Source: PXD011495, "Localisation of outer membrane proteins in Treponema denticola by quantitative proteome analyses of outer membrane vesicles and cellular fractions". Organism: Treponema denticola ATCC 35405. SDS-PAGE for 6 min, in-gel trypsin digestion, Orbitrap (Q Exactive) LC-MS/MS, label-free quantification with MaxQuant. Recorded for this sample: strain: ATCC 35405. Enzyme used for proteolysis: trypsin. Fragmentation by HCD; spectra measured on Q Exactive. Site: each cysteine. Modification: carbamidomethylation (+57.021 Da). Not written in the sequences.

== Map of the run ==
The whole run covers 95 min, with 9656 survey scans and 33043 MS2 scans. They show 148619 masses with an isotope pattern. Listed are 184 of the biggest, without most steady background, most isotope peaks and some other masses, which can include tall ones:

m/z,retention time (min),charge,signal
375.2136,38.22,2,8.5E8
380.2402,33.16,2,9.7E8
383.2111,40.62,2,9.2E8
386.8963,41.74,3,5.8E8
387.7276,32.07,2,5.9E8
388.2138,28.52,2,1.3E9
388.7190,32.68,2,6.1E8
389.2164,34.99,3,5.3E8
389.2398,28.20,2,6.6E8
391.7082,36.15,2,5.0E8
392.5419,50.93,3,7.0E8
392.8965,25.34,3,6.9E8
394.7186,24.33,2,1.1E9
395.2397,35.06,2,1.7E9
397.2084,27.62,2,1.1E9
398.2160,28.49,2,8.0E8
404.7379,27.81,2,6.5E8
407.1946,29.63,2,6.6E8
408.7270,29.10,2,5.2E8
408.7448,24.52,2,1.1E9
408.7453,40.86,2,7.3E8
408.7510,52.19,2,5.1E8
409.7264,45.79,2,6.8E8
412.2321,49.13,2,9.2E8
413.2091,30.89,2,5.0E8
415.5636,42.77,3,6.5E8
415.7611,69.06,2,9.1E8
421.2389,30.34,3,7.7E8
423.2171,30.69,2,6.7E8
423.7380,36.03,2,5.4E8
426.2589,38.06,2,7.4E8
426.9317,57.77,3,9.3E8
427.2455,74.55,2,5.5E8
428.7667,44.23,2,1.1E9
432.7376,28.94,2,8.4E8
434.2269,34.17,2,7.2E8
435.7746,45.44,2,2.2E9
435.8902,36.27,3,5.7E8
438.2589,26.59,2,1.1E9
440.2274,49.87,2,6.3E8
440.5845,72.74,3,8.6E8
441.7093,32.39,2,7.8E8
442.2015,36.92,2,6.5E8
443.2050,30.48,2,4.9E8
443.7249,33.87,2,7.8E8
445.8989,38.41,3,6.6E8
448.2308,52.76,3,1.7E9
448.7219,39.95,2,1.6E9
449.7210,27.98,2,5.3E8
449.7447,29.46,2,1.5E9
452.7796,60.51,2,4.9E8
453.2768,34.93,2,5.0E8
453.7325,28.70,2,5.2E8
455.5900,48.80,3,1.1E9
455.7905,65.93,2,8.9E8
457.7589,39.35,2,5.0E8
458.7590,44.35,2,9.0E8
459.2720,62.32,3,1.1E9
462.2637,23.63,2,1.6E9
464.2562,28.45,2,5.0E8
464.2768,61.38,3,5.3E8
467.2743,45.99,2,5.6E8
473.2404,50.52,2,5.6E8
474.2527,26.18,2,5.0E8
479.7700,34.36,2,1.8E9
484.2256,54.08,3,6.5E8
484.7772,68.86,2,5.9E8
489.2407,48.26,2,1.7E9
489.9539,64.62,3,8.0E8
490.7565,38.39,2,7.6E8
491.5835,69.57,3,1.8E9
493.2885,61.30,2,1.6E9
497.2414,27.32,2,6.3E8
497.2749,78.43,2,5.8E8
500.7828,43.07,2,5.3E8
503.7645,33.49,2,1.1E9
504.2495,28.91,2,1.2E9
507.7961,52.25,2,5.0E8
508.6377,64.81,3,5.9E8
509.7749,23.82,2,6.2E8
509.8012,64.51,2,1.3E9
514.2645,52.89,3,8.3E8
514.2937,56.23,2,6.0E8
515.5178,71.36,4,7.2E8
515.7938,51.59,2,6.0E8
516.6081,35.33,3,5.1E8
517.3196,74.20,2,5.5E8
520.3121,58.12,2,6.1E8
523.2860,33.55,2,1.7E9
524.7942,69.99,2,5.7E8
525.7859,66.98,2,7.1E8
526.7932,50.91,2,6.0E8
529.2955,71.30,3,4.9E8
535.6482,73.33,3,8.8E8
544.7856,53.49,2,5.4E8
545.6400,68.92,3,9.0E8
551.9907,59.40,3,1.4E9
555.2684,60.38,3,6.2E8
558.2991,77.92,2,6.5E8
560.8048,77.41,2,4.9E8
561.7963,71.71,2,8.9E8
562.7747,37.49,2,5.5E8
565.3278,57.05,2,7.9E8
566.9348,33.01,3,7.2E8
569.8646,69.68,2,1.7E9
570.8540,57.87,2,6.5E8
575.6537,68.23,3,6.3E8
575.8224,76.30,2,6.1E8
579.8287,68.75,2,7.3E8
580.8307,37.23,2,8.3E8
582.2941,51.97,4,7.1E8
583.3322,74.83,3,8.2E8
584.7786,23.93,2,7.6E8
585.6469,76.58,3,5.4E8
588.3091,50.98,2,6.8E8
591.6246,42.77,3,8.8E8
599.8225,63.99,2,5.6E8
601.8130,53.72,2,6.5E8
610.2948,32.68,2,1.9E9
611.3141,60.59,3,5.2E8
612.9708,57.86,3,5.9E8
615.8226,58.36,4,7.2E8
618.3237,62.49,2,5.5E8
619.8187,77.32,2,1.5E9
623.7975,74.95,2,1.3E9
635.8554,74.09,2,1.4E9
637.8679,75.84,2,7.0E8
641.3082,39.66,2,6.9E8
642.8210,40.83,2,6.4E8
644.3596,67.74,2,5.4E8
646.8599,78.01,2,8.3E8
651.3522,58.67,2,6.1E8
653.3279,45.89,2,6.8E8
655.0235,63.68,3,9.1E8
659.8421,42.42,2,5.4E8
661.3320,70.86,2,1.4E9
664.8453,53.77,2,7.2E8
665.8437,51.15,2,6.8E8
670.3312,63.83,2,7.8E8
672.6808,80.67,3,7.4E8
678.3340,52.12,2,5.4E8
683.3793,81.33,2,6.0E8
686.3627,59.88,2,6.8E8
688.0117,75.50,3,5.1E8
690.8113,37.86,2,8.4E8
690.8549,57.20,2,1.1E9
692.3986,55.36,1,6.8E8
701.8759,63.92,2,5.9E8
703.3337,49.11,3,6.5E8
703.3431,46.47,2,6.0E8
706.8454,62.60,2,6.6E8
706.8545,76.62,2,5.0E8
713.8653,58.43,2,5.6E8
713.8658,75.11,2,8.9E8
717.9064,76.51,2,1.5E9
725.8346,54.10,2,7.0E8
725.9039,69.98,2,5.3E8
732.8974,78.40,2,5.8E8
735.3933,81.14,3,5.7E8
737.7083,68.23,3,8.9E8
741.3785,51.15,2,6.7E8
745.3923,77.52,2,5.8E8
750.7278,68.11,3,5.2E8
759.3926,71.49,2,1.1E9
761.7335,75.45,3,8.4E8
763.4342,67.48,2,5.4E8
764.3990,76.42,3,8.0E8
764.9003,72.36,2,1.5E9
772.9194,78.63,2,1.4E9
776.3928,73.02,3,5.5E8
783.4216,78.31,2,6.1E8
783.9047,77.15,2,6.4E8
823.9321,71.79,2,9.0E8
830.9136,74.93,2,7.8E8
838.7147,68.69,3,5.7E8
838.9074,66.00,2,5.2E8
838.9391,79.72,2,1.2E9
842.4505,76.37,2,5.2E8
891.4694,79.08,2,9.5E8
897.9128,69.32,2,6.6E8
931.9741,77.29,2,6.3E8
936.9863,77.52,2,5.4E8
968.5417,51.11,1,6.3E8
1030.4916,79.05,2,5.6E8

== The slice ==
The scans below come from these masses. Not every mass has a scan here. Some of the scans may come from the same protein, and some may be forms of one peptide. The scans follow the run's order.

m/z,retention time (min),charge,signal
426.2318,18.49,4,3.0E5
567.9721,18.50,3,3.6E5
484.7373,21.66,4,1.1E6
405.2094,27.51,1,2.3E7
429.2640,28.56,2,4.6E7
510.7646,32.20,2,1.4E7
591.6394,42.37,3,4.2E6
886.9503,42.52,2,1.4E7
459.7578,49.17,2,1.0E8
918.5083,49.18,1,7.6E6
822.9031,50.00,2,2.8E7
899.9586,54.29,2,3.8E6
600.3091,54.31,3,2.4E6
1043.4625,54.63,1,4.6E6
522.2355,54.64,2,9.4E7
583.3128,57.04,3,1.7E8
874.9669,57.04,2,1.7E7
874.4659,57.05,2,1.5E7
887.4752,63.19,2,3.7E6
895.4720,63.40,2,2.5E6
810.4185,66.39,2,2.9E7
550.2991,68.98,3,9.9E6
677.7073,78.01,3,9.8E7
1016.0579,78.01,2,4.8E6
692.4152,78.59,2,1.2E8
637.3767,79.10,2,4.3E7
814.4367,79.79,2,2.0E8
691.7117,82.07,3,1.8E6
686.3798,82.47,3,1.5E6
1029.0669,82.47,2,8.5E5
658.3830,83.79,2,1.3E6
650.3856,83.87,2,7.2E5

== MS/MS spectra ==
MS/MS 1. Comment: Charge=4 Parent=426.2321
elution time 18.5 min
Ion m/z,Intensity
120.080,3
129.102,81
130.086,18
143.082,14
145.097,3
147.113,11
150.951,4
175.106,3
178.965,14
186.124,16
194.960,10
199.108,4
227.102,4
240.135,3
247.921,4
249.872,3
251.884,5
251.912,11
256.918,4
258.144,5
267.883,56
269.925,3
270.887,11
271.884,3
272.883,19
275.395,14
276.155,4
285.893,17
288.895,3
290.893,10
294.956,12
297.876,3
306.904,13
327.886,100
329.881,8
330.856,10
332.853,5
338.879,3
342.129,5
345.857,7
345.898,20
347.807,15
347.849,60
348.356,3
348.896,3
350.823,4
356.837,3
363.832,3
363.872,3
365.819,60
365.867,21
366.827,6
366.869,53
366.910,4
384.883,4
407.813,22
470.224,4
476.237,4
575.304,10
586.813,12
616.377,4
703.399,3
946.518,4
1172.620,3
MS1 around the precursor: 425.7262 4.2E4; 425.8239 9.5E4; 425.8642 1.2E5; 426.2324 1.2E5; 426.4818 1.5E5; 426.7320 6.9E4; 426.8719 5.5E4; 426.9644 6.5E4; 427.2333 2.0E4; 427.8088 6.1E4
Ranking:
- AATTGKPEDKKVAEEK	90%
Protein: Antigen, putative (TDE_2699, Q73J77)
Fragment assignments:
y1-H2O	129.102
y1-NH3	130.086
b2	143.082
y1	147.113
y2-H2O	258.144
y2	276.155
y4	476.237
y5	575.304
y10++	586.813
y6	703.399
y8	946.518
y10	1172.620

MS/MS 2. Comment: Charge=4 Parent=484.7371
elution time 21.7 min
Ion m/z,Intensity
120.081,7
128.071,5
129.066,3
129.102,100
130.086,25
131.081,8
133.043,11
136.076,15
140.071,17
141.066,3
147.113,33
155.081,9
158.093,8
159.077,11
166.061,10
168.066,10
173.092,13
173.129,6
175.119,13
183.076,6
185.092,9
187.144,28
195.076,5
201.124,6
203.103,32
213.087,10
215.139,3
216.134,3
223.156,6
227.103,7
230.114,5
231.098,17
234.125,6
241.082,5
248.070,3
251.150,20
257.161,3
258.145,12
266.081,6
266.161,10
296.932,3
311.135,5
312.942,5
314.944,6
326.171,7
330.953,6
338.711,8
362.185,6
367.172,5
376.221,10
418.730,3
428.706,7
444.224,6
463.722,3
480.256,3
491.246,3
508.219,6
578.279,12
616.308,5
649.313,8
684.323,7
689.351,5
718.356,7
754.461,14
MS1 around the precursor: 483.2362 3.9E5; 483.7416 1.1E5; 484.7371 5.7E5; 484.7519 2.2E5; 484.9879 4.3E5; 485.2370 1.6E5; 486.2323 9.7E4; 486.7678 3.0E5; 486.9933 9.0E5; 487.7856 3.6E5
Ranking:
- TEEAQTDRKDIASDTQK	90%
Protein: Antigen, putative (TDE_2699, Q73J77)
Fragment assignments:
y1-H2O	129.102
y1-NH3	130.086
y1	147.113
a2	203.103
b2-H2O	213.087
b2	231.098
y2-H2O	257.161
y2-NH3	258.145
y3	376.221
y4	491.246
y5	578.279
y6	649.313
y12++	689.351

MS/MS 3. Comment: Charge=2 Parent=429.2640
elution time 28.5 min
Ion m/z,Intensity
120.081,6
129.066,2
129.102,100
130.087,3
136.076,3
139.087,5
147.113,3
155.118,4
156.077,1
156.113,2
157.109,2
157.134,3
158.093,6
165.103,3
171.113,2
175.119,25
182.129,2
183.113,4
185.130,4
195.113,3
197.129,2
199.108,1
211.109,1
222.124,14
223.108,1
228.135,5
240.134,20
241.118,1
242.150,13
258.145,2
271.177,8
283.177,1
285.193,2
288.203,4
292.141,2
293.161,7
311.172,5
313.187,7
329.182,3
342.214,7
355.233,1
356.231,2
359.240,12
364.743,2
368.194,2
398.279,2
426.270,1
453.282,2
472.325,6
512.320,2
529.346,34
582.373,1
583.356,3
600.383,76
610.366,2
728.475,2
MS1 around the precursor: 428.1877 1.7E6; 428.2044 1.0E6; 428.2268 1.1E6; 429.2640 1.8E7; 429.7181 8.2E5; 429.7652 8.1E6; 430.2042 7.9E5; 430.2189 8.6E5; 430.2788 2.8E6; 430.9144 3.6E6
Ranking:
- EKAGLALR	99%
Protein: Antigen, putative (TDE_2699, Q73J77)
Fragment assignments:
int. AG	129.066
y1-H2O	157.109
int. LA-CO	157.134
y1-NH3	158.093
int. GL	171.113
y1	175.119
int. LA	185.130
b2-H2O	240.134
b2-NH3	241.118
int. AGL	242.150
b2	258.145
y2-NH3	271.177
y2	288.203
b3-H2O	311.172
int. AGLA	313.187
b3	329.182
int. GLAL	355.233
y7-NH3++	356.231
y3	359.240
y7++	364.743
b4-H2O	368.194
y4	472.325
y5-NH3	512.320
y5	529.346
y6-NH3	583.356
y6	600.383
y7	728.475

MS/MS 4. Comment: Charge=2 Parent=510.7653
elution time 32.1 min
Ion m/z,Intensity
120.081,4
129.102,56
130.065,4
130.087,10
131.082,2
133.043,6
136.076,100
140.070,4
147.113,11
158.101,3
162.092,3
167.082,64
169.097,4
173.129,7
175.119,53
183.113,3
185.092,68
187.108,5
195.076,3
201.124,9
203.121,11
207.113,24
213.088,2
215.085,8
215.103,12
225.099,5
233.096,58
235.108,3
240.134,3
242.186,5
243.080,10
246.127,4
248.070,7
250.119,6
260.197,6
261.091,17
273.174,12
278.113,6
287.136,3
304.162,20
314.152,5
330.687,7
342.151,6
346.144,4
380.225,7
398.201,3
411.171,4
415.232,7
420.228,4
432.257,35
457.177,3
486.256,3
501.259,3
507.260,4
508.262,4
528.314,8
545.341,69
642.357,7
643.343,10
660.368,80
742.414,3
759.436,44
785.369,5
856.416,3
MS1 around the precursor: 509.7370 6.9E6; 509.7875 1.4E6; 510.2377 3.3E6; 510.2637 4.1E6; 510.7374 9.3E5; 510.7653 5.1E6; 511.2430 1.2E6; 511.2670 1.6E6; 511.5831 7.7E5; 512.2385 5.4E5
Ranking:
- EMVDLKER isolated at M+1	99%
Protein: Antigen, putative (TDE_2699, Q73J77)
Fragment assignments:
y1	175.119
int. VD-CO	187.108
int. VD	215.103
a2	233.096
int. LK	242.186
b2-H2O	243.080
b2	261.091
y4++	273.174
y2-NH3	287.136
y2	304.162
y5++	330.687
b3-H2O	342.151
int. MVD	346.144
y6++	380.225
y3-NH3	415.232
y3	432.257
b4-H2O	457.177
int. DLKE	486.256
p-H2O++	501.259
y4-NH3	528.314
y4	545.341
y5-H2O	642.357
y5-NH3	643.343
y5	660.368
y6-NH3	742.414
y6	759.436

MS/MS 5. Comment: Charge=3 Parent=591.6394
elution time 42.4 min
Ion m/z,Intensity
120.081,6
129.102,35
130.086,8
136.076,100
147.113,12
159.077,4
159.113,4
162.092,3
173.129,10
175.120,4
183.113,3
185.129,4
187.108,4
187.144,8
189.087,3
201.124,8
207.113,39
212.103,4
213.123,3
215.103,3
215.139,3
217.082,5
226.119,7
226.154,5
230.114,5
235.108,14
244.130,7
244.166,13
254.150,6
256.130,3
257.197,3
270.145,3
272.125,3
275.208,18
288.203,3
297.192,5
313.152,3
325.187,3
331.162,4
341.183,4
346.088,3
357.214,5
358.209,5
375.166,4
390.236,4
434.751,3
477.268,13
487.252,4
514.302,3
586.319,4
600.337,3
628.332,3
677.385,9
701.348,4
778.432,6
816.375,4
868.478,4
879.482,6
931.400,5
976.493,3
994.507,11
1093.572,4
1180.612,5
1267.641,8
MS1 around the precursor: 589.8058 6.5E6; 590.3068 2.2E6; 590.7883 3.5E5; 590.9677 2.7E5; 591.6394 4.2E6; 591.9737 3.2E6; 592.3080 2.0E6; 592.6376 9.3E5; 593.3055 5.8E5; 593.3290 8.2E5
Ranking:
- YAGTISSVDTTSISDKK	90%
Protein: Antigen, putative (TDE_2699, Q73J77)
Fragment assignments:
y1-H2O	129.102
y1-NH3	130.086
Y immonium	136.076
y1	147.113
int. GT	159.077
int. IS-CO	173.129
int. IS-H2O	183.113
y3-NH3++	187.108
int. TI-CO	187.144
int. TS	189.087
int. IS	201.124
a2	207.113
int. AGT-H2O	212.103
int. VD	215.103
int. TI	215.139
int. DT	217.082
int. AGT	230.114
b2	235.108
int. DK	244.130
y2-H2O	257.197
y2	275.208
int. SDK-H2O	313.152
int. SDK	331.162
b4-H2O	375.166
y3	390.236
y4	477.268
y6	677.385
y7	778.432
y8	879.482
y9-H2O	976.493
y9	994.507
y10	1093.572
y11	1180.612
y12	1267.641
Further peaks fit a co-eluting peptide: IDKVDGITDDDVENPK (3+, m/z 591.63): y2 244.166, b3 357.214, y3 358.209, y4 487.252, y5 586.319, b6 628.332, y6 701.348, y7 816.375, y8 931.400

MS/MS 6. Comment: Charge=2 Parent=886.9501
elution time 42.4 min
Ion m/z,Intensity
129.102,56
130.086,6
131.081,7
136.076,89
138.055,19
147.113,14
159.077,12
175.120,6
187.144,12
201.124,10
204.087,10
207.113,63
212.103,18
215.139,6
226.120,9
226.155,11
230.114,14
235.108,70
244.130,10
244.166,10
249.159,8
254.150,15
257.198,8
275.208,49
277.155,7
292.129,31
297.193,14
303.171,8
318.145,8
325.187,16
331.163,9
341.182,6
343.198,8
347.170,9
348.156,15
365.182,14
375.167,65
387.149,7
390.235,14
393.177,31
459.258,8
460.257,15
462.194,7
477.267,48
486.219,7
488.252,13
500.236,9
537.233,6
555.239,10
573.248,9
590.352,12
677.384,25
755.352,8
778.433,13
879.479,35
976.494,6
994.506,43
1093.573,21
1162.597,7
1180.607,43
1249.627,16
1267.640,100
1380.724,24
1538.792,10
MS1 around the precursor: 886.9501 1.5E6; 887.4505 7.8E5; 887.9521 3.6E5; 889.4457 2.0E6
Same neutral mass as scan 5, at another charge and at about the same time. Recurring here: scan 5's y4, y6, y7, y8, y9, y10, y11 and y12.
Ranking:
- YAGTISSVDTTSISDKK	99%
Protein: Antigen, putative (TDE_2699, Q73J77)
Fragment assignments:
y1-H2O	129.102
y1-NH3	130.086
int. GT-CO	131.081
Y immonium	136.076
y1	147.113
int. GT	159.077
int. TI-CO	187.144
int. IS	201.124
a2	207.113
int. AGT-H2O	212.103
int. TI	215.139
int. AGT	230.114
b2	235.108
int. DK	244.130
y2-H2O	257.198
y2	275.208
b3	292.129
int. SDK	331.163
int. AGTI	343.198
a4	365.182
b4-H2O	375.167
y3	390.235
b4	393.177
y4-H2O	459.258
y4	477.267
b5-H2O	488.252
y5	590.352
y6	677.384
y7	778.433
y8	879.479
y9-H2O	976.494
y9	994.506
y10	1093.573
y11-H2O	1162.597
y11	1180.607
y12-H2O	1249.627
y12	1267.640
y13	1380.724
y15	1538.792

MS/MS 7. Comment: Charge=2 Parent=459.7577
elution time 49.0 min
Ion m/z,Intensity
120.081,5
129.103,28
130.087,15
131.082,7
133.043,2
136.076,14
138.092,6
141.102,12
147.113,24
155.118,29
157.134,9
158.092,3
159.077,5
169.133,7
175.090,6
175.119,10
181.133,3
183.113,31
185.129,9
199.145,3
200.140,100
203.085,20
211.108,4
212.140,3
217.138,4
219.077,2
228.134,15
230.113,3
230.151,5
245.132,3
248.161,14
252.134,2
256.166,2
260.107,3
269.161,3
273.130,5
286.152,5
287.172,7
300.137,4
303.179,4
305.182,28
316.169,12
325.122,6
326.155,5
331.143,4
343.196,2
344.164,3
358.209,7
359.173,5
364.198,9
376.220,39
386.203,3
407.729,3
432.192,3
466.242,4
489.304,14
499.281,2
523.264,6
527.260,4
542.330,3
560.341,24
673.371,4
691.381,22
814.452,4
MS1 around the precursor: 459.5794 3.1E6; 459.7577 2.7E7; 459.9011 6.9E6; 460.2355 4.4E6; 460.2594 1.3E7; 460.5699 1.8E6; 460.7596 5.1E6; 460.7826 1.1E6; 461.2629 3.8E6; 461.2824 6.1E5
Ranking:
- NLMAIAGTK	99%
Protein: Antigen, putative (TDE_2699, Q73J77)
Fragment assignments:
y1-H2O	129.103
y1-NH3	130.087
int. GT-CO	131.082
y1	147.113
int. AI-CO	157.134
int. GT	159.077
int. MA-CO	175.090
int. AI	185.129
a2	200.140
int. MA	203.085
b2-NH3	211.108
int. LM-CO	217.138
b2	228.134
int. AGT	230.113
y2-H2O	230.151
int. LM	245.132
y2	248.161
int. AIA	256.166
y3-H2O	287.172
y3	305.182
int. LMA	316.169
int. IAGT	343.196
y4-H2O	358.209
b3	359.173
y4	376.220
y5	489.304
y6-H2O	542.330
y6	560.341
y7-H2O	673.371
y7	691.381

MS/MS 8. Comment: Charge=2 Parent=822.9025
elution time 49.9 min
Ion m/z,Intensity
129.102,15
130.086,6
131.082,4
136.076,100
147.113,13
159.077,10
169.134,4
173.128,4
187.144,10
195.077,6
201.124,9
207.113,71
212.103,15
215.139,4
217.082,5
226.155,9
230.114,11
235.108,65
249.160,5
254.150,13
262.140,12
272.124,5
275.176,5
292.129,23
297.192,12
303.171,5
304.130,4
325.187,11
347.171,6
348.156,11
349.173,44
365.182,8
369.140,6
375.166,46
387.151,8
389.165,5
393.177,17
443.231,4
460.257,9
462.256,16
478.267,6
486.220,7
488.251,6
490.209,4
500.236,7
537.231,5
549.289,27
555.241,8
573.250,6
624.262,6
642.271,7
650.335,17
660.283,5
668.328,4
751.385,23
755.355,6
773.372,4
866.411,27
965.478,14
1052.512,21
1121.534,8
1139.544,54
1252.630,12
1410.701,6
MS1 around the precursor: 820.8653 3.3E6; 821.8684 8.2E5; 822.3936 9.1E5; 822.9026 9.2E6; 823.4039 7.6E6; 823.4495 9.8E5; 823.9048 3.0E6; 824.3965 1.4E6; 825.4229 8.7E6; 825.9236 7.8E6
Compared with scan 6, this peptide measures about 128.10 Da lighter. Recurring here: scan 6's b2, b3, b4 and y1. Moved by the same mass: scan 6's y3 to 262.140 (y2 here), y4 to 349.173 (y3 here), y5 to 462.256 (y4 here), y6 to 549.289 (y5 here), y7 to 650.335 (y6 here).
Ranking:
- YAGTISSVDTTSISDK	99%
Protein: Antigen, putative (TDE_2699, Q73J77)
Fragment assignments:
y1-H2O	129.102
y1-NH3	130.086
int. GT-CO	131.082
Y immonium	136.076
y1	147.113
int. GT	159.077
int. IS-CO	173.128
int. TI-CO	187.144
int. IS	201.124
a2	207.113
int. AGT-H2O	212.103
int. TI	215.139
int. DT	217.082
int. AGT	230.114
b2	235.108
y2	262.140
b3	292.129
y3	349.173
a4	365.182
b4-H2O	375.166
int. SSVD	389.165
b4	393.177
y4	462.256
b5-H2O	488.251
y5	549.289
y6	650.335
y7	751.385
y8	866.411
y9	965.478
y10	1052.512
y11-H2O	1121.534
y11	1139.544
y12	1252.630
y14	1410.701

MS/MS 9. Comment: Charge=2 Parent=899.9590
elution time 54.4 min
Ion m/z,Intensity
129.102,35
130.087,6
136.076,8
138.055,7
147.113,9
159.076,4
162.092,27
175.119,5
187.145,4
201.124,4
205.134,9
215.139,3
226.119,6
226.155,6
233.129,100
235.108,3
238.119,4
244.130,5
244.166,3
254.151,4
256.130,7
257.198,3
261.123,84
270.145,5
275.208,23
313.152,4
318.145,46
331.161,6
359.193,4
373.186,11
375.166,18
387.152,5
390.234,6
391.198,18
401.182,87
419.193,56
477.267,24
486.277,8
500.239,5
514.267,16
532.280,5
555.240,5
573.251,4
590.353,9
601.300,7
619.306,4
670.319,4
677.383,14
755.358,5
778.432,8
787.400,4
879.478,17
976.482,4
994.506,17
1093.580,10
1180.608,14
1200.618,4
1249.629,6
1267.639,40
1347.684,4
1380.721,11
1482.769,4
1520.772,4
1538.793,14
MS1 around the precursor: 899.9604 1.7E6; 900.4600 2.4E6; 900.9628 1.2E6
Against scan 5, the neutral mass is about 26.01 Da heavier. The peaks in common include that scan's y4, y6, y7, y8, y9, y10, y11 and y12.
Ranking:
- [Delta:H(2)C(2)]-YAGTISSVDTTSISDKK	90%
Protein: Antigen, putative (TDE_2699, Q73J77)
Fragment assignments:
y1-H2O	129.102
y1-NH3	130.087
Y immonium	136.076
y1	147.113
int. GT	159.076
a1	162.092
int. TI-CO	187.145
int. IS	201.124
int. TI	215.139
a2	233.129
int. DK	244.130
y2-H2O	257.198
b2	261.123
y2	275.208
int. SDK-H2O	313.152
b3	318.145
int. SDK	331.161
int. GTIS	359.193
y3	390.234
a4	391.198
b4-H2O	401.182
b4	419.193
y4	477.267
b5-H2O	514.267
b5	532.280
y5	590.353
b6-H2O	601.300
b6	619.306
y6	677.383
y7	778.432
b8-H2O	787.400
y8	879.478
y9	994.506
y10	1093.580
y11	1180.608
y12-H2O	1249.629
y12	1267.639
y13	1380.721
y15-H2O	1520.772
y15	1538.793

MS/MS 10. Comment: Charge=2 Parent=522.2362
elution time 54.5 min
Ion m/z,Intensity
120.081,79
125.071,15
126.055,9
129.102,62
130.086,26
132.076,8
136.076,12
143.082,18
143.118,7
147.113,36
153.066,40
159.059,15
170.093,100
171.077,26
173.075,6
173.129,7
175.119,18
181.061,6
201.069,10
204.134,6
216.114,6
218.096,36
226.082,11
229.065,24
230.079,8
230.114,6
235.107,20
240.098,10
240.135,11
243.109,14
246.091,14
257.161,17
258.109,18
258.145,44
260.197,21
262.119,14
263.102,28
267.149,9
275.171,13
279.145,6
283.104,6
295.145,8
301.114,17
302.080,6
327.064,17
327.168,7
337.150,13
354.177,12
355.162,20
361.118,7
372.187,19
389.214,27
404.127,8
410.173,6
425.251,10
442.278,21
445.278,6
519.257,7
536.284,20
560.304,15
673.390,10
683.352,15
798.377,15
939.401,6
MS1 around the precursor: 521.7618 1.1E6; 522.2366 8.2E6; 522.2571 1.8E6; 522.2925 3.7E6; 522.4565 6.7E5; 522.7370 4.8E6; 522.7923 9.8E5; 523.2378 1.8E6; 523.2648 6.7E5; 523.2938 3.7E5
Ranking:
- NMDFFNQK	99%
Protein: Antigen, putative (TDE_2699, Q73J77)
Fragment assignments:
F immonium	120.081
y1-H2O	129.102
y1-NH3	130.086
y1	147.113
a2	218.096
b2-NH3	229.065
b2	246.091
y2-H2O	257.161
y2-NH3	258.145
y2	275.171
b3	361.118
y3-NH3	372.187
y3	389.214
int. DFF	410.173
y4-NH3	519.257
y4	536.284
y5	683.352
y6	798.377

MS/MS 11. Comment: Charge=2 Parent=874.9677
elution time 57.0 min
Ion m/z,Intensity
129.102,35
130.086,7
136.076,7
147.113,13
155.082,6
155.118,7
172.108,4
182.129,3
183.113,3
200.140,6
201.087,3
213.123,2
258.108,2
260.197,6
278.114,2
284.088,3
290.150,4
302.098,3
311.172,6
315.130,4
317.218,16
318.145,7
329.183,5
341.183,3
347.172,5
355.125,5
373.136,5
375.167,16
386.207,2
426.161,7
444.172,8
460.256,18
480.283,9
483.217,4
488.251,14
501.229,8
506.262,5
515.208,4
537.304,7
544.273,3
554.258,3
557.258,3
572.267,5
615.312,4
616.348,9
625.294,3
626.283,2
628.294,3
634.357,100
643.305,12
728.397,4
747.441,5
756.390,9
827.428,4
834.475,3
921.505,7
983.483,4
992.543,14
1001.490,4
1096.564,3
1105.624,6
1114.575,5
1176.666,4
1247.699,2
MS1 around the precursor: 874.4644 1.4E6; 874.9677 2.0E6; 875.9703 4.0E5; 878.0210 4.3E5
Ranking:
- KAEGDAAIASSIPGYGLK isolated at M+1	99%
Protein: Antigen, putative (TDE_2699, Q73J77)
Fragment assignments:
y1-H2O	129.102
y1-NH3	130.086
Y immonium	136.076
y1	147.113
int. PG	155.082
b2-H2O	182.129
b2-NH3	183.113
b2	200.140
int. AE	201.087
int. AEG	258.108
y2	260.197
int. GYG	278.114
int. EGD-H2O	284.088
int. EGD	302.098
b3-H2O	311.172
int. GDAA	315.130
y3	317.218
int. PGY	318.145
b3	329.183
int. AEGD	373.136
int. PGYG	375.167
b4	386.207
y4	480.283
b5-H2O	483.217
int. PGYGL	488.251
b5	501.229
y5	537.304
a6	544.273
b6-H2O	554.258
b6	572.267
a7	615.312
b7-H2O	625.294
b7-NH3	626.283
y6	634.357
b7	643.305
a8	728.397
y7	747.441
b8	756.390
b9	827.428
y8	834.475
y9	921.505
b11-H2O	983.483
y10	992.543
b11	1001.490
b12-H2O	1096.564
y11	1105.624
b12	1114.575
y12	1176.666
y13	1247.699

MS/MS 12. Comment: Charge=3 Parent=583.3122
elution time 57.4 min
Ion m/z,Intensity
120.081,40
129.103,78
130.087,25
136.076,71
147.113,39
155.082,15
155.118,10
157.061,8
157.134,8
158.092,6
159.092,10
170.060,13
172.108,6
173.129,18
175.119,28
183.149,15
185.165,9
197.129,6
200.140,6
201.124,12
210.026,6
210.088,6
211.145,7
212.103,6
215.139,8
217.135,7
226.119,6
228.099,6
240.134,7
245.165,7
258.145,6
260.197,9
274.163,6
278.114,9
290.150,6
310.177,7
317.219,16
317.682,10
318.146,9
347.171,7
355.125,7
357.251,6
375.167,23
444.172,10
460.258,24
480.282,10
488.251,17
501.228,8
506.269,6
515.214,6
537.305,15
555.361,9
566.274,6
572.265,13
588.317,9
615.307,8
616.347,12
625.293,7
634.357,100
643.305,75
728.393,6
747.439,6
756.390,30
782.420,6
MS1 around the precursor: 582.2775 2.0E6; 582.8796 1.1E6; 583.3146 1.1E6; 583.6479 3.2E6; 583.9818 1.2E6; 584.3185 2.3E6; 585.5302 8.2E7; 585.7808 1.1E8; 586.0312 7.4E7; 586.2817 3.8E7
Ranking:
- KAEGDAAIASSIPGYGLK	99%
Protein: Antigen, putative (TDE_2699, Q73J77)
Fragment assignments:
y1-H2O	129.103
y1-NH3	130.087
Y immonium	136.076
y1	147.113
int. PG	155.082
int. SI-CO	173.129
int. IP-CO	183.149
b2	200.140
int. SI	201.124
int. IP	211.145
y2	260.197
int. GYG	278.114
y3	317.219
y6++	317.682
int. PGY	318.146
int. PGYG	375.167
y4	480.282
int. PGYGL	488.251
b5	501.228
y5	537.305
b6	572.265
a7	615.307
b7-H2O	625.293
y6	634.357
b7	643.305
a8	728.393
y7	747.439
b8	756.390

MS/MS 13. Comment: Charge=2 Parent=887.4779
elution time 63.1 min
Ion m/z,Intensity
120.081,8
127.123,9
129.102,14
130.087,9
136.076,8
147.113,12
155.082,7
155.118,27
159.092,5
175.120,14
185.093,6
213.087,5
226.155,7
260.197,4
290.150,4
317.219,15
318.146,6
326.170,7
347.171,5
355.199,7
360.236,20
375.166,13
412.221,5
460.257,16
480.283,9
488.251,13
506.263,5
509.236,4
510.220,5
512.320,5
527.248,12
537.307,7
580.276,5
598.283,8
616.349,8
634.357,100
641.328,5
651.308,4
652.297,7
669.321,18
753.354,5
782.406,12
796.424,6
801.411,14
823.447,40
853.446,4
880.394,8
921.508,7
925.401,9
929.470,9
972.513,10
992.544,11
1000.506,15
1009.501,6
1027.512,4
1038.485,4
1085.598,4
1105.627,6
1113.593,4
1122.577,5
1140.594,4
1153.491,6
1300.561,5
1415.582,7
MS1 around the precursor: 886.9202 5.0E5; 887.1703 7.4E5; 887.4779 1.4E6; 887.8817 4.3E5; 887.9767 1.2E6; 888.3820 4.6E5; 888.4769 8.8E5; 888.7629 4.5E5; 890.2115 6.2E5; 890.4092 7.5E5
Relative to scan 12, this peptide measures about 26.03 Da heavier. Shared peaks include scan 12's y1, y2, y3, y4, y5 and y6. Shifted by that mass: that scan's b5 to 527.248, b6 to 598.283, b7 to 669.321, b8 to 782.406.
Ranking:
- [Delta:H(2)C(2)]-KAEGDAAIASSIPGYGLK	90%
Protein: Antigen, putative (TDE_2699, Q73J77)
Fragment assignments:
a1	127.123
y1-H2O	129.102
y1-NH3	130.087
Y immonium	136.076
y1	147.113
int. PG	155.082
b1	155.118
b2	226.155
y2	260.197
y3	317.219
int. PGY	318.146
b3	355.199
int. PGYG	375.166
b4	412.221
y4	480.283
int. PGYGL	488.251
b5-H2O	509.236
b5-NH3	510.220
b5	527.248
y5	537.307
b6-H2O	580.276
b6	598.283
y6	634.357
a7	641.328
b7-H2O	651.308
b7-NH3	652.297
b7	669.321
b8	782.406
y17-H2O++	801.411
b9	853.446
y9	921.508
y10	992.544
b11-H2O	1009.501
b11	1027.512
y11	1105.627
b12-H2O	1122.577
b12	1140.594

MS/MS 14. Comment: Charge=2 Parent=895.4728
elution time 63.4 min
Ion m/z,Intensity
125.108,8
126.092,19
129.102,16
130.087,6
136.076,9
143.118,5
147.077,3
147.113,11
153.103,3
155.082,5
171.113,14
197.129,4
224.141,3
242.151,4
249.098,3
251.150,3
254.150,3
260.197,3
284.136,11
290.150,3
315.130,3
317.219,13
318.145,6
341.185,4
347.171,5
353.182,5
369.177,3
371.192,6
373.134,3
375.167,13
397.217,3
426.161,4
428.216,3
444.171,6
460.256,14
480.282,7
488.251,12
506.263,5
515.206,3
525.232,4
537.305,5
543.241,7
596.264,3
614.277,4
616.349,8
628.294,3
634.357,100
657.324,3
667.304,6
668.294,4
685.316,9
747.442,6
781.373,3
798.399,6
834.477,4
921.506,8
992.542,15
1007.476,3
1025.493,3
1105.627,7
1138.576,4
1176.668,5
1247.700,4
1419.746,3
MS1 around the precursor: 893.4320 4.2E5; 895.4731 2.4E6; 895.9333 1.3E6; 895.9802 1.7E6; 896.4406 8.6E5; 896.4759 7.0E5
Relative to scan 12, this peptide measures about 42.02 Da heavier. The peaks in common include that scan's y1, y2, y3, y4, y5, y6 and y7. Shifted by that mass: that scan's b2 to 242.151, b5 to 543.241, b6 to 614.277, b7 to 685.316, b8 to 798.399.
Ranking:
- [Acetyl]-KAEGDAAIASSIPGYGLK	90%
Protein: Antigen, putative (TDE_2699, Q73J77)
Fragment assignments:
y1-H2O	129.102
y1-NH3	130.087
Y immonium	136.076
a1	143.118
y1	147.113
int. PG	155.082
b1	171.113
b2-H2O	224.141
b2	242.151
y2	260.197
int. GDAA	315.130
y3	317.219
int. PGY	318.145
b3-H2O	353.182
b3	371.192
int. AEGD	373.134
int. PGYG	375.167
b4	428.216
y4	480.282
int. PGYGL	488.251
b5-H2O	525.232
y5	537.305
b5	543.241
b6-H2O	596.264
b6	614.277
y6	634.357
a7	657.324
b7-H2O	667.304
b7-NH3	668.294
b7	685.316
y7	747.442
b8-NH3	781.373
b8	798.399
y8	834.477
y9	921.506
y10	992.542
b11-H2O	1025.493
y11	1105.627
b12-H2O	1138.576
y12	1176.668
y13	1247.700
y15	1419.746

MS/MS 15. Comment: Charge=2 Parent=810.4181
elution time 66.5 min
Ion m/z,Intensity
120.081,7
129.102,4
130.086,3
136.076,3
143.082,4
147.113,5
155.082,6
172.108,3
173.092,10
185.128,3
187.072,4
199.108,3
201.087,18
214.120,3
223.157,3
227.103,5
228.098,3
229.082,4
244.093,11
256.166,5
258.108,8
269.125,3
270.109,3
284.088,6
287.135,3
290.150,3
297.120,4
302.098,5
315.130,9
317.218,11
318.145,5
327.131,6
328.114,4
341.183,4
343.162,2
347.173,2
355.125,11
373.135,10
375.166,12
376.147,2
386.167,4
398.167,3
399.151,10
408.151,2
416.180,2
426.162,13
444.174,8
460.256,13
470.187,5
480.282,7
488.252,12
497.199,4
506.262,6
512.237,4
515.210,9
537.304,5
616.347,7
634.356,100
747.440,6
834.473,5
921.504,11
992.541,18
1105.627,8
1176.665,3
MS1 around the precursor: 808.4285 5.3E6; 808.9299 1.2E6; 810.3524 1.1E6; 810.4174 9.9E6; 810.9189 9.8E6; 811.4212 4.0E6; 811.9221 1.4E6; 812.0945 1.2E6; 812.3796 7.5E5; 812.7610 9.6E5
Relative to scan 12, the neutral mass is about 128.09 Da lighter. Shared peaks include scan 12's y1, y3, y4, y5, y6 and y7. Shifted by that mass: scan 12's b5 to 373.135 (b4 here), b6 to 444.174 (b5 here), b7 to 515.210 (b6 here).
Ranking:
- AEGDAAIASSIPGYGLK	99%
Protein: Antigen, putative (TDE_2699, Q73J77)
Fragment assignments:
y1-H2O	129.102
y1-NH3	130.086
Y immonium	136.076
int. AA	143.082
y1	147.113
int. PG	155.082
a2	173.092
int. AI	185.128
int. EG	187.072
b2	201.087
int. GDA	244.093
int. AAI	256.166
b3	258.108
int. EGD-H2O	284.088
int. EGD	302.098
int. GDAA	315.130
y3	317.218
int. PGY	318.145
b4-H2O	355.125
b4	373.135
int. PGYG	375.166
a5	416.180
b5-H2O	426.162
b5	444.174
y4	480.282
int. PGYGL	488.252
b6-H2O	497.199
b6	515.210
y5	537.304
y6	634.356
y7	747.440
y8	834.473
y9	921.504
y10	992.541
y11	1105.627
y12	1176.665

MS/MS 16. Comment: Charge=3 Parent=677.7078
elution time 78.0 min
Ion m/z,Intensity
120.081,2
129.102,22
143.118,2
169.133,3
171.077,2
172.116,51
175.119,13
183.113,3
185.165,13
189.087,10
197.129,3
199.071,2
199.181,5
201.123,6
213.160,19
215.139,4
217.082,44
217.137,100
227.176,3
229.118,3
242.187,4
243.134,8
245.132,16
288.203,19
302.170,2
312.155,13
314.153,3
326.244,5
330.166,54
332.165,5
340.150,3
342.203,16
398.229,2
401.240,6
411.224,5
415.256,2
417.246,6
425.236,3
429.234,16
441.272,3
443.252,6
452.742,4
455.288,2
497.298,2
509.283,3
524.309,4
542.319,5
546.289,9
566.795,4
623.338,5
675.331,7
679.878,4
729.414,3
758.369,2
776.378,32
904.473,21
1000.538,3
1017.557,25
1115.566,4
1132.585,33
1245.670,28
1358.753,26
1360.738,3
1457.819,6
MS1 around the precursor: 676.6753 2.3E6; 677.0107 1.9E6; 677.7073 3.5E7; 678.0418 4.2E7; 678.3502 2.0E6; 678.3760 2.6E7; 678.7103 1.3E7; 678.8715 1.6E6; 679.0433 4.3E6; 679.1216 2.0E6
Ranking:
- MLSELVLLDLKTEEELR	99%
Protein: Antigen, putative (TDE_2699, Q73J77)
Fragment assignments:
y1	175.119
int. LS-H2O	183.113
int. LV-CO	185.165
int. SE-CO	189.087
int. SE-H2O	199.071
int. LL-CO	199.181
int. LS	201.123
int. LV	213.160
int. EL-CO	215.139
int. SE	217.082
a2	217.137
int. LL	227.176
int. LD	229.118
int. LK	242.187
int. EL	243.134
b2	245.132
y2	288.203
int. LSE-H2O	312.155
b3-H2O	314.153
int. LVL	326.244
int. LSE	330.166
b3	332.165
int. ELV	342.203
y3	417.246
int. SELV	429.234
int. VLLD	441.272
int. LSEL	443.252
y7++	452.742
int. ELVL	455.288
y8++	509.283
y4	546.289
y9++	566.795
y10++	623.338
y5	675.331
y11++	679.878
y12++	729.414
y6-H2O	758.369
y6	776.378
y7	904.473
y8-NH3	1000.538
y8	1017.557
y9-NH3	1115.566
y9	1132.585
y10	1245.670
y11	1358.753
y12	1457.819

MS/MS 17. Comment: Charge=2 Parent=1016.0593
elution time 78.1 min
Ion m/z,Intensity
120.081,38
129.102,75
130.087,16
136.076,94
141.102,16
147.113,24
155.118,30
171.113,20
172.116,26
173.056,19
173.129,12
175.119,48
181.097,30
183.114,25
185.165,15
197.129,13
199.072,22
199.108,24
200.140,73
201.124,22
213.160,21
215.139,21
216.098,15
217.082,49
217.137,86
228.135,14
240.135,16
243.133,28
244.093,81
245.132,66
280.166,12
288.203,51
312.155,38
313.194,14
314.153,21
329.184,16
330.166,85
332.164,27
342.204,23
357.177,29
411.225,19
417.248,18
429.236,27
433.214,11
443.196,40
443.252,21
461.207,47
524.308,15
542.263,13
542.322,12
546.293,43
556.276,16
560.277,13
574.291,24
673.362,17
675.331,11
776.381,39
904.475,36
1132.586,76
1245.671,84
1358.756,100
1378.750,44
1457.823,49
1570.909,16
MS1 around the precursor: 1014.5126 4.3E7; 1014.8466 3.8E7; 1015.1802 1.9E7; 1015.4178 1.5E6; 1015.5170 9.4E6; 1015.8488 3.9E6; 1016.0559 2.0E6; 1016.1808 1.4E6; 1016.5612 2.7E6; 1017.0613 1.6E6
Same neutral mass as scan 16, at another charge and at about the same time. Shared peaks include that scan's y4, y5, y6, y7, y9, y10, y11 and y12.
Ranking:
- MLSELVLLDLKTEEELR	99%
Protein: Antigen, putative (TDE_2699, Q73J77)
Fragment assignments:
int. LS-CO	173.129
y1	175.119
int. LS-H2O	183.114
int. LV-CO	185.165
int. SE-H2O	199.072
int. LS	201.124
int. LV	213.160
int. EL-CO	215.139
int. SE	217.082
a2	217.137
int. EL	243.133
b2	245.132
y2	288.203
int. LSE-H2O	312.155
b3-H2O	314.153
int. LSE	330.166
b3	332.164
int. ELV	342.204
y3	417.248
int. SELV	429.236
a4	433.214
b4-H2O	443.196
int. LSEL	443.252
b4	461.207
y4	546.293
b5-H2O	556.276
b5	574.291
b6	673.362
y5	675.331
y6	776.381
y7	904.475
y9	1132.586
y10	1245.671
y11	1358.756
y12	1457.823
y13	1570.909

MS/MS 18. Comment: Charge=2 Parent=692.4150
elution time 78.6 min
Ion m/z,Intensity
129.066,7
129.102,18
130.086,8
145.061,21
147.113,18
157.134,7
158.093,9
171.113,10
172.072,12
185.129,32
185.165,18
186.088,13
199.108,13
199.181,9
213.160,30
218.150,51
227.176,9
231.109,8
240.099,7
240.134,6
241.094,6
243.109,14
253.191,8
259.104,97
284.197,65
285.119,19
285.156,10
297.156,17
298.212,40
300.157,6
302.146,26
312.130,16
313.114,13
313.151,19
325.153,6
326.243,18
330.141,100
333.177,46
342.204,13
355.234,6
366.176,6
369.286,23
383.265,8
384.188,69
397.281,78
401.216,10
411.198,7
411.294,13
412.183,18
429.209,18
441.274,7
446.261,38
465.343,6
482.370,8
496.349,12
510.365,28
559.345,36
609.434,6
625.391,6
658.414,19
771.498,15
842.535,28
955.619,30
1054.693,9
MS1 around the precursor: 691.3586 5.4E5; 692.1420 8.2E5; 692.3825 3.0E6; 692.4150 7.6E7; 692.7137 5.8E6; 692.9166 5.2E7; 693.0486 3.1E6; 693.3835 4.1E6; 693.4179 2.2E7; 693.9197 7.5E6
Ranking:
- SGNAVIALVLIDAK	99%
Protein: Antigen, putative (TDE_2699, Q73J77)
Fragment assignments:
y1-H2O	129.102
y1-NH3	130.086
b2	145.061
y1	147.113
int. IA-CO	157.134
int. NA-CO	158.093
int. AV	171.113
int. GN	172.072
int. IA	185.129
int. VI-CO	185.165
int. NA	186.088
int. LI-CO	199.181
int. VI	213.160
y2	218.150
int. LI	227.176
a3	231.109
b3-H2O	241.094
int. GNA	243.109
b3	259.104
int. AVI	284.197
int. NAV	285.156
int. IAL	298.212
int. IDA	300.157
a4	302.146
b4-H2O	312.130
b4-NH3	313.114
int. LVL	326.243
b4	330.141
y3	333.177
int. LID	342.204
int. AVIA	355.234
int. VIAL	397.281
a5	401.216
b5-H2O	411.198
b5-NH3	412.183
b5	429.209
int. VLID	441.274
y4	446.261
y5	559.345
y6	658.414
y7	771.498
y8	842.535
y9	955.619
y10	1054.693

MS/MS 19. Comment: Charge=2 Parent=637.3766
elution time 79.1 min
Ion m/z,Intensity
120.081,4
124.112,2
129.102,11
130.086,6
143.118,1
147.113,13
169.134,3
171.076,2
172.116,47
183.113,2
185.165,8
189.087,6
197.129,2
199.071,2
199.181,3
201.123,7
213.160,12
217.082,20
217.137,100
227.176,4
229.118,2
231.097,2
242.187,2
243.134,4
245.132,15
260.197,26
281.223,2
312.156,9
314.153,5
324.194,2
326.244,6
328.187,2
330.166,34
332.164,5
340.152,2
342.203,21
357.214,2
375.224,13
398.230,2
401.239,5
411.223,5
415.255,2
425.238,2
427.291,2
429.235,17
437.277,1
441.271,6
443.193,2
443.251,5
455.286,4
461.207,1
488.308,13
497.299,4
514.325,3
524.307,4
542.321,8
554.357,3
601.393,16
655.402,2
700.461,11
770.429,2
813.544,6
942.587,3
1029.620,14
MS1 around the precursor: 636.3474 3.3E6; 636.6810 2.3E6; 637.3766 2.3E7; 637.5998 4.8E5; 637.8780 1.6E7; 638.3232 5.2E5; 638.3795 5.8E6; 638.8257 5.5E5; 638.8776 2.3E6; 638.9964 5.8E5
Relative to scan 16, the neutral mass is about 757.36 Da lighter. The peaks in common include that scan's b2 and b3. Shifted by that mass: that scan's y7 to 147.113 (y1 here), y8 to 260.197 (y2 here), y9 to 375.224 (y3 here), y10 to 488.308 (y4 here), y11 to 601.393 (y5 here).
Ranking:
- MLSELVLLDLK	99%
Protein: Antigen, putative (TDE_2699, Q73J77)
Fragment assignments:
y1-H2O	129.102
y1-NH3	130.086
y1	147.113
int. LS-H2O	183.113
int. LV-CO	185.165
int. SE-CO	189.087
int. SE-H2O	199.071
int. LL-CO	199.181
int. LS	201.123
int. LV	213.160
int. SE	217.082
a2	217.137
int. LL	227.176
int. LD	229.118
y2-H2O	242.187
int. EL	243.134
b2	245.132
y2	260.197
int. LSE-H2O	312.156
b3-H2O	314.153
int. ELV-H2O	324.194
int. LVL	326.244
int. LSE	330.166
b3	332.164
int. ELV	342.203
y3-H2O	357.214
y3	375.224
int. SELV	429.235
int. VLLD	441.271
b4-H2O	443.193
int. LSEL	443.251
int. ELVL	455.286
b4	461.207
y4	488.308
y5	601.393
y6	700.461
y7	813.544
y8	942.587
y9	1029.620

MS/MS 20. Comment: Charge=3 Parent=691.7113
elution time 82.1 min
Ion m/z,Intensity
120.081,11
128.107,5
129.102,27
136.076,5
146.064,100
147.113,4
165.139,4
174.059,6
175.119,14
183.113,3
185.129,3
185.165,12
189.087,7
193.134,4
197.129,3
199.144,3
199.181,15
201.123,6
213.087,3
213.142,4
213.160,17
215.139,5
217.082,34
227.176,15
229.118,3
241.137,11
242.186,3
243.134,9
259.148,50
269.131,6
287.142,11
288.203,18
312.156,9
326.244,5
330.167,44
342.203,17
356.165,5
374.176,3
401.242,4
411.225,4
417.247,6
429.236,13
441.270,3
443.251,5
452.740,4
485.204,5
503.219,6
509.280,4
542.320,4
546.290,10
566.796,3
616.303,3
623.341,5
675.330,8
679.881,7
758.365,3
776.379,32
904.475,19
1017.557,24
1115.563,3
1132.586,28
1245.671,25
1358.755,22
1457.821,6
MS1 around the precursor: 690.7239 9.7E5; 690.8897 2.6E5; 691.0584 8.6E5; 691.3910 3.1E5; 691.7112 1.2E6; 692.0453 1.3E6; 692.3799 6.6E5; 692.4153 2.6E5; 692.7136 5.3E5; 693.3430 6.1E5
Against scan 17, the neutral mass is about 42.01 Da heavier. Recurring here: that scan's y4, y5, y6, y7, y9, y10, y11 and y12. Shifted by that mass: that scan's b2 to 287.142, b3 to 374.176, b4 to 503.219, b5 to 616.303.
Ranking:
- [Delta:H(2)C(2)]-M[Oxidation]LSELVLLDLKTEEELR	90%
Protein: Antigen, putative (TDE_2699, Q73J77)
Fragment assignments:
a1	146.064
b1	174.059
y1	175.119
int. LS-H2O	183.113
int. LV-CO	185.165
int. SE-CO	189.087
int. LL-CO	199.181
int. LS	201.123
int. LV	213.160
int. EL-CO	215.139
int. SE	217.082
int. LL	227.176
int. LD	229.118
int. LK	242.186
int. EL	243.134
a2	259.148
b2-H2O	269.131
b2	287.142
y2	288.203
int. LSE-H2O	312.156
int. LVL	326.244
int. LSE	330.167
int. ELV	342.203
b3-H2O	356.165
b3	374.176
y3	417.247
int. SELV	429.236
int. VLLD	441.270
int. LSEL	443.251
y7++	452.740
b4-H2O	485.204
b4	503.219
y8++	509.280
y4	546.290
y9++	566.796
b5	616.303
y10++	623.341
y5	675.330
y11++	679.881
y6-H2O	758.365
y6	776.379
y7	904.475
y8	1017.557
y9-NH3	1115.563
y9	1132.586
y10	1245.671
y11	1358.755
y12	1457.821

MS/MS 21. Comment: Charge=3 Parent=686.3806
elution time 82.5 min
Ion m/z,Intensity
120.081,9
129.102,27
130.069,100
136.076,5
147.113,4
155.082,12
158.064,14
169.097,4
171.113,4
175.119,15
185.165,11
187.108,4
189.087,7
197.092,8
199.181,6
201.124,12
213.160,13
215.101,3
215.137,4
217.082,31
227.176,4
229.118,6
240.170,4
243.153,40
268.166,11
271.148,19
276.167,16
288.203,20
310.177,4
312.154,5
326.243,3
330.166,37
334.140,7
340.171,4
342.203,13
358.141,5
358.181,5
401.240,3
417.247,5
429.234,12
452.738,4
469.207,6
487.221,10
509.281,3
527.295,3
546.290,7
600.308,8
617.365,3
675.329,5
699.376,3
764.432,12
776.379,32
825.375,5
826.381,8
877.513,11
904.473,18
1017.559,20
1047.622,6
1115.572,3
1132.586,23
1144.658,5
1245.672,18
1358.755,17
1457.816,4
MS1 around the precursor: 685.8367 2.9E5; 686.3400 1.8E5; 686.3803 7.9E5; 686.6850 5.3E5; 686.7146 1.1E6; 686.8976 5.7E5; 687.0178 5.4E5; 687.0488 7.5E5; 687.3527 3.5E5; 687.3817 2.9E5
Compared with scan 20, this peptide measures about 15.99 Da lighter. Shared peaks include scan 20's y7, y7++, y8, y8++, y9, y10, y11 and y12. Shifted by that mass: scan 20's b1 to 158.064, b2 to 271.148, b3 to 358.181, b4 to 487.221, b5 to 600.308.
Ranking:
- [Delta:H(2)C(2)]-MLSELVLLDLKTEEELR	90%
Protein: Antigen, putative (TDE_2699, Q73J77)
Fragment assignments:
a1	130.069
b1	158.064
y1	175.119
int. LV-CO	185.165
int. SE-CO	189.087
int. LL-CO	199.181
int. LS	201.124
int. LV	213.160
int. SE	217.082
int. LL	227.176
int. LD	229.118
a2	243.153
b2	271.148
y2	288.203
int. LSE-H2O	312.154
int. LVL	326.243
int. LSE	330.166
b3-H2O	340.171
int. ELV	342.203
b3	358.181
y3	417.247
int. SELV	429.234
y7++	452.738
b4-H2O	469.207
b4	487.221
y8++	509.281
y4	546.290
b5	600.308
y5	675.329
b6	699.376
y6	776.379
y7	904.473
y8	1017.559
y9	1132.586
y10	1245.672
y11	1358.755
y12	1457.816

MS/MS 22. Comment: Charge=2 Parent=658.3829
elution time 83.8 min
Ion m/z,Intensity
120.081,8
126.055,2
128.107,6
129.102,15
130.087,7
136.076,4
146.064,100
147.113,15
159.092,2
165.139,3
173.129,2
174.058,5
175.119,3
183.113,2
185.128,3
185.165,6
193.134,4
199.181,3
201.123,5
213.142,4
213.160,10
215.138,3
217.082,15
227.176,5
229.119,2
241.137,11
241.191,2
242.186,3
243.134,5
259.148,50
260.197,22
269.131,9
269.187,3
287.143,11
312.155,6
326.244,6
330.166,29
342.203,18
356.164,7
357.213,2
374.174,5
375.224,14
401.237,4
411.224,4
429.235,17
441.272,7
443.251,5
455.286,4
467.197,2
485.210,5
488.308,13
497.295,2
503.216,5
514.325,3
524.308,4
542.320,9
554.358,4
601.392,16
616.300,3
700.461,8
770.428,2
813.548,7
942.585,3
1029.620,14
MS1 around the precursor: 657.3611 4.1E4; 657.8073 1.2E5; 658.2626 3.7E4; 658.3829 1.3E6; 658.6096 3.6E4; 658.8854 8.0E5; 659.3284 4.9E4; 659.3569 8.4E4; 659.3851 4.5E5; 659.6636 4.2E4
Compared with scan 20, the neutral mass is about 757.36 Da lighter. Recurring here: scan 20's b1, b2, b3, b4 and b5. Shifted by that mass: that scan's y7 to 147.113 (y1 here), y8 to 260.197 (y2 here), y9 to 375.224 (y3 here), y10 to 488.308 (y4 here), y11 to 601.392 (y5 here).
Ranking:
- [Delta:H(2)C(2)]-M[Oxidation]LSELVLLDLK	90%
Protein: Antigen, putative (TDE_2699, Q73J77)
Fragment assignments:
y1-H2O	129.102
y1-NH3	130.087
a1	146.064
y1	147.113
int. LS-CO	173.129
b1	174.058
int. LS-H2O	183.113
int. LV-CO	185.165
int. LL-CO	199.181
int. LS	201.123
int. LV	213.160
int. EL-CO	215.138
int. SE	217.082
int. LL	227.176
int. LD	229.119
y2-H2O	242.186
int. EL	243.134
a2	259.148
y2	260.197
b2-H2O	269.131
b2	287.143
int. LSE-H2O	312.155
int. LVL	326.244
int. LSE	330.166
int. ELV	342.203
b3-H2O	356.164
y3-H2O	357.213
b3	374.174
y3	375.224
int. SELV	429.235
int. VLLD	441.272
int. LSEL	443.251
int. ELVL	455.286
b4-H2O	485.210
y4	488.308
b4	503.216
y5	601.392
b5	616.300
y6	700.461
y7	813.548
y8	942.585
y9	1029.620

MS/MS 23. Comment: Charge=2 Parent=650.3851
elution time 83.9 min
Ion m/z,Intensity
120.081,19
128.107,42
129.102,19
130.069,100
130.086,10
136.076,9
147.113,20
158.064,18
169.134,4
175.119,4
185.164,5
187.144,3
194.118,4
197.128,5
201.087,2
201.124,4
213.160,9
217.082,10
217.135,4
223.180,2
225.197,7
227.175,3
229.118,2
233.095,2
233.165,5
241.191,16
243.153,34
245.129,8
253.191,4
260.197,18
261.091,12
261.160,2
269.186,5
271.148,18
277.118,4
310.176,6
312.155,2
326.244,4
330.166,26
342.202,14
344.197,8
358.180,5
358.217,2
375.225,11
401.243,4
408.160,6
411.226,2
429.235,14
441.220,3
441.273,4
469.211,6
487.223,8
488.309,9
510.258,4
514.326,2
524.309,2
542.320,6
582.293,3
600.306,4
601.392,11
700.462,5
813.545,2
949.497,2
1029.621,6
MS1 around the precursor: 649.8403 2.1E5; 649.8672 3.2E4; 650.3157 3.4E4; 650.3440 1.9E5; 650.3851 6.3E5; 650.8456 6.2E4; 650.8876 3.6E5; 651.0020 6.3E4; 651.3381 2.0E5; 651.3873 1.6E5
Relative to scan 22, the neutral mass is about 16.00 Da lighter. Shared peaks include that scan's y1, y2, y3, y4, y5, y6, y7 and y9. Shifted by that mass: scan 22's b1 to 158.064, b2 to 271.148, b3 to 358.180, b4 to 487.223, b5 to 600.306.
Ranking:
- [Delta:H(2)C(2)]-MLSELVLLDLK	90%
Protein: Antigen, putative (TDE_2699, Q73J77)
Fragment assignments:
y1-H2O	129.102
a1	130.069
y1-NH3	130.086
y1	147.113
b1	158.064
int. LV-CO	185.164
int. LS	201.124
int. LV	213.160
int. SE	217.082
int. LL	227.175
int. LD	229.118
a2	243.153
y2	260.197
b2	271.148
int. LSE-H2O	312.155
int. LVL	326.244
int. LSE	330.166
int. ELV	342.202
b3	358.180
y3	375.225
int. SELV	429.235
int. VLLD	441.273
b4-H2O	469.211
b4	487.223
y4	488.309
b5-H2O	582.293
b5	600.306
y5	601.392
y6	700.462
y7	813.545
y9	1029.621

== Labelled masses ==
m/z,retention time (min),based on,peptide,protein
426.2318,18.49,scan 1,AATTGKPEDKKVAEEK,"Antigen, putative (Q73J77)"
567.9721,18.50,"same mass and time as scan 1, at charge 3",AATTGKPEDKKVAEEK,"Antigen, putative (Q73J77)"
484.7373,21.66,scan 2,TEEAQTDRKDIASDTQK,"Antigen, putative (Q73J77)"
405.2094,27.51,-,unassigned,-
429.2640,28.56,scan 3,EKAGLALR,"Antigen, putative (Q73J77)"
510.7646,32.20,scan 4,EMVDLKER isolated at M+1,"Antigen, putative (Q73J77)"
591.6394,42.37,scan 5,YAGTISSVDTTSISDKK,"Antigen, putative (Q73J77)"
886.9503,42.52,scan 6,YAGTISSVDTTSISDKK,"Antigen, putative (Q73J77)"
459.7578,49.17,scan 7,NLMAIAGTK,"Antigen, putative (Q73J77)"
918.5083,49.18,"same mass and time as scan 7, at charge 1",NLMAIAGTK,"Antigen, putative (Q73J77)"
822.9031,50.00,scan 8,YAGTISSVDTTSISDK,"Antigen, putative (Q73J77)"
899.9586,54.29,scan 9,[Delta:H(2)C(2)]-YAGTISSVDTTSISDKK,"Antigen, putative (Q73J77)"
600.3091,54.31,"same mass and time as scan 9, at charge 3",[Delta:H(2)C(2)]-YAGTISSVDTTSISDKK,"Antigen, putative (Q73J77)"
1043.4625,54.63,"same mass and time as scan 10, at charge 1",NMDFFNQK,"Antigen, putative (Q73J77)"
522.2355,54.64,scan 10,NMDFFNQK,"Antigen, putative (Q73J77)"
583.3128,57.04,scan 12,KAEGDAAIASSIPGYGLK,"Antigen, putative (Q73J77)"
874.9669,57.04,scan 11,KAEGDAAIASSIPGYGLK isolated at M+1,"Antigen, putative (Q73J77)"
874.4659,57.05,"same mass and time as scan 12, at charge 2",KAEGDAAIASSIPGYGLK,"Antigen, putative (Q73J77)"
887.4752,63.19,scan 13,[Delta:H(2)C(2)]-KAEGDAAIASSIPGYGLK,"Antigen, putative (Q73J77)"
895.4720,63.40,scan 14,[Acetyl]-KAEGDAAIASSIPGYGLK,"Antigen, putative (Q73J77)"
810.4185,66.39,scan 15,AEGDAAIASSIPGYGLK,"Antigen, putative (Q73J77)"
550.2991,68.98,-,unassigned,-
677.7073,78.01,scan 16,MLSELVLLDLKTEEELR,"Antigen, putative (Q73J77)"
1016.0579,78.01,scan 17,MLSELVLLDLKTEEELR,"Antigen, putative (Q73J77)"
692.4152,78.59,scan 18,SGNAVIALVLIDAK,"Antigen, putative (Q73J77)"
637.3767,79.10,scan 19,MLSELVLLDLK,"Antigen, putative (Q73J77)"
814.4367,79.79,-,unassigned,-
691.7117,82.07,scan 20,[Delta:H(2)C(2)]-M[Oxidation]LSELVLLDLKTEEELR,"Antigen, putative (Q73J77)"
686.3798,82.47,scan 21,[Delta:H(2)C(2)]-MLSELVLLDLKTEEELR,"Antigen, putative (Q73J77)"
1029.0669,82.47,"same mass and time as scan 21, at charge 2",[Delta:H(2)C(2)]-MLSELVLLDLKTEEELR,"Antigen, putative (Q73J77)"
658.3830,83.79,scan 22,[Delta:H(2)C(2)]-M[Oxidation]LSELVLLDLK,"Antigen, putative (Q73J77)"
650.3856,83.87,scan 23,[Delta:H(2)C(2)]-MLSELVLLDLK,"Antigen, putative (Q73J77)"

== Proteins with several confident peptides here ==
- Scans 1, 2, 3, 4, 5, 6, 7, 8, 9, 10, 11, 12, 13, 14, 15, 16, 17, 18, 19, 20, 21, 22 and 23: 13 peptides of Antigen, putative (TDE_2699, Q73J77). These scans cover residues 145-152, 164-171, 190-206, 224-231, 289-304, 354-370, 380-397, 404-420 and 438-460 of its 555 residues.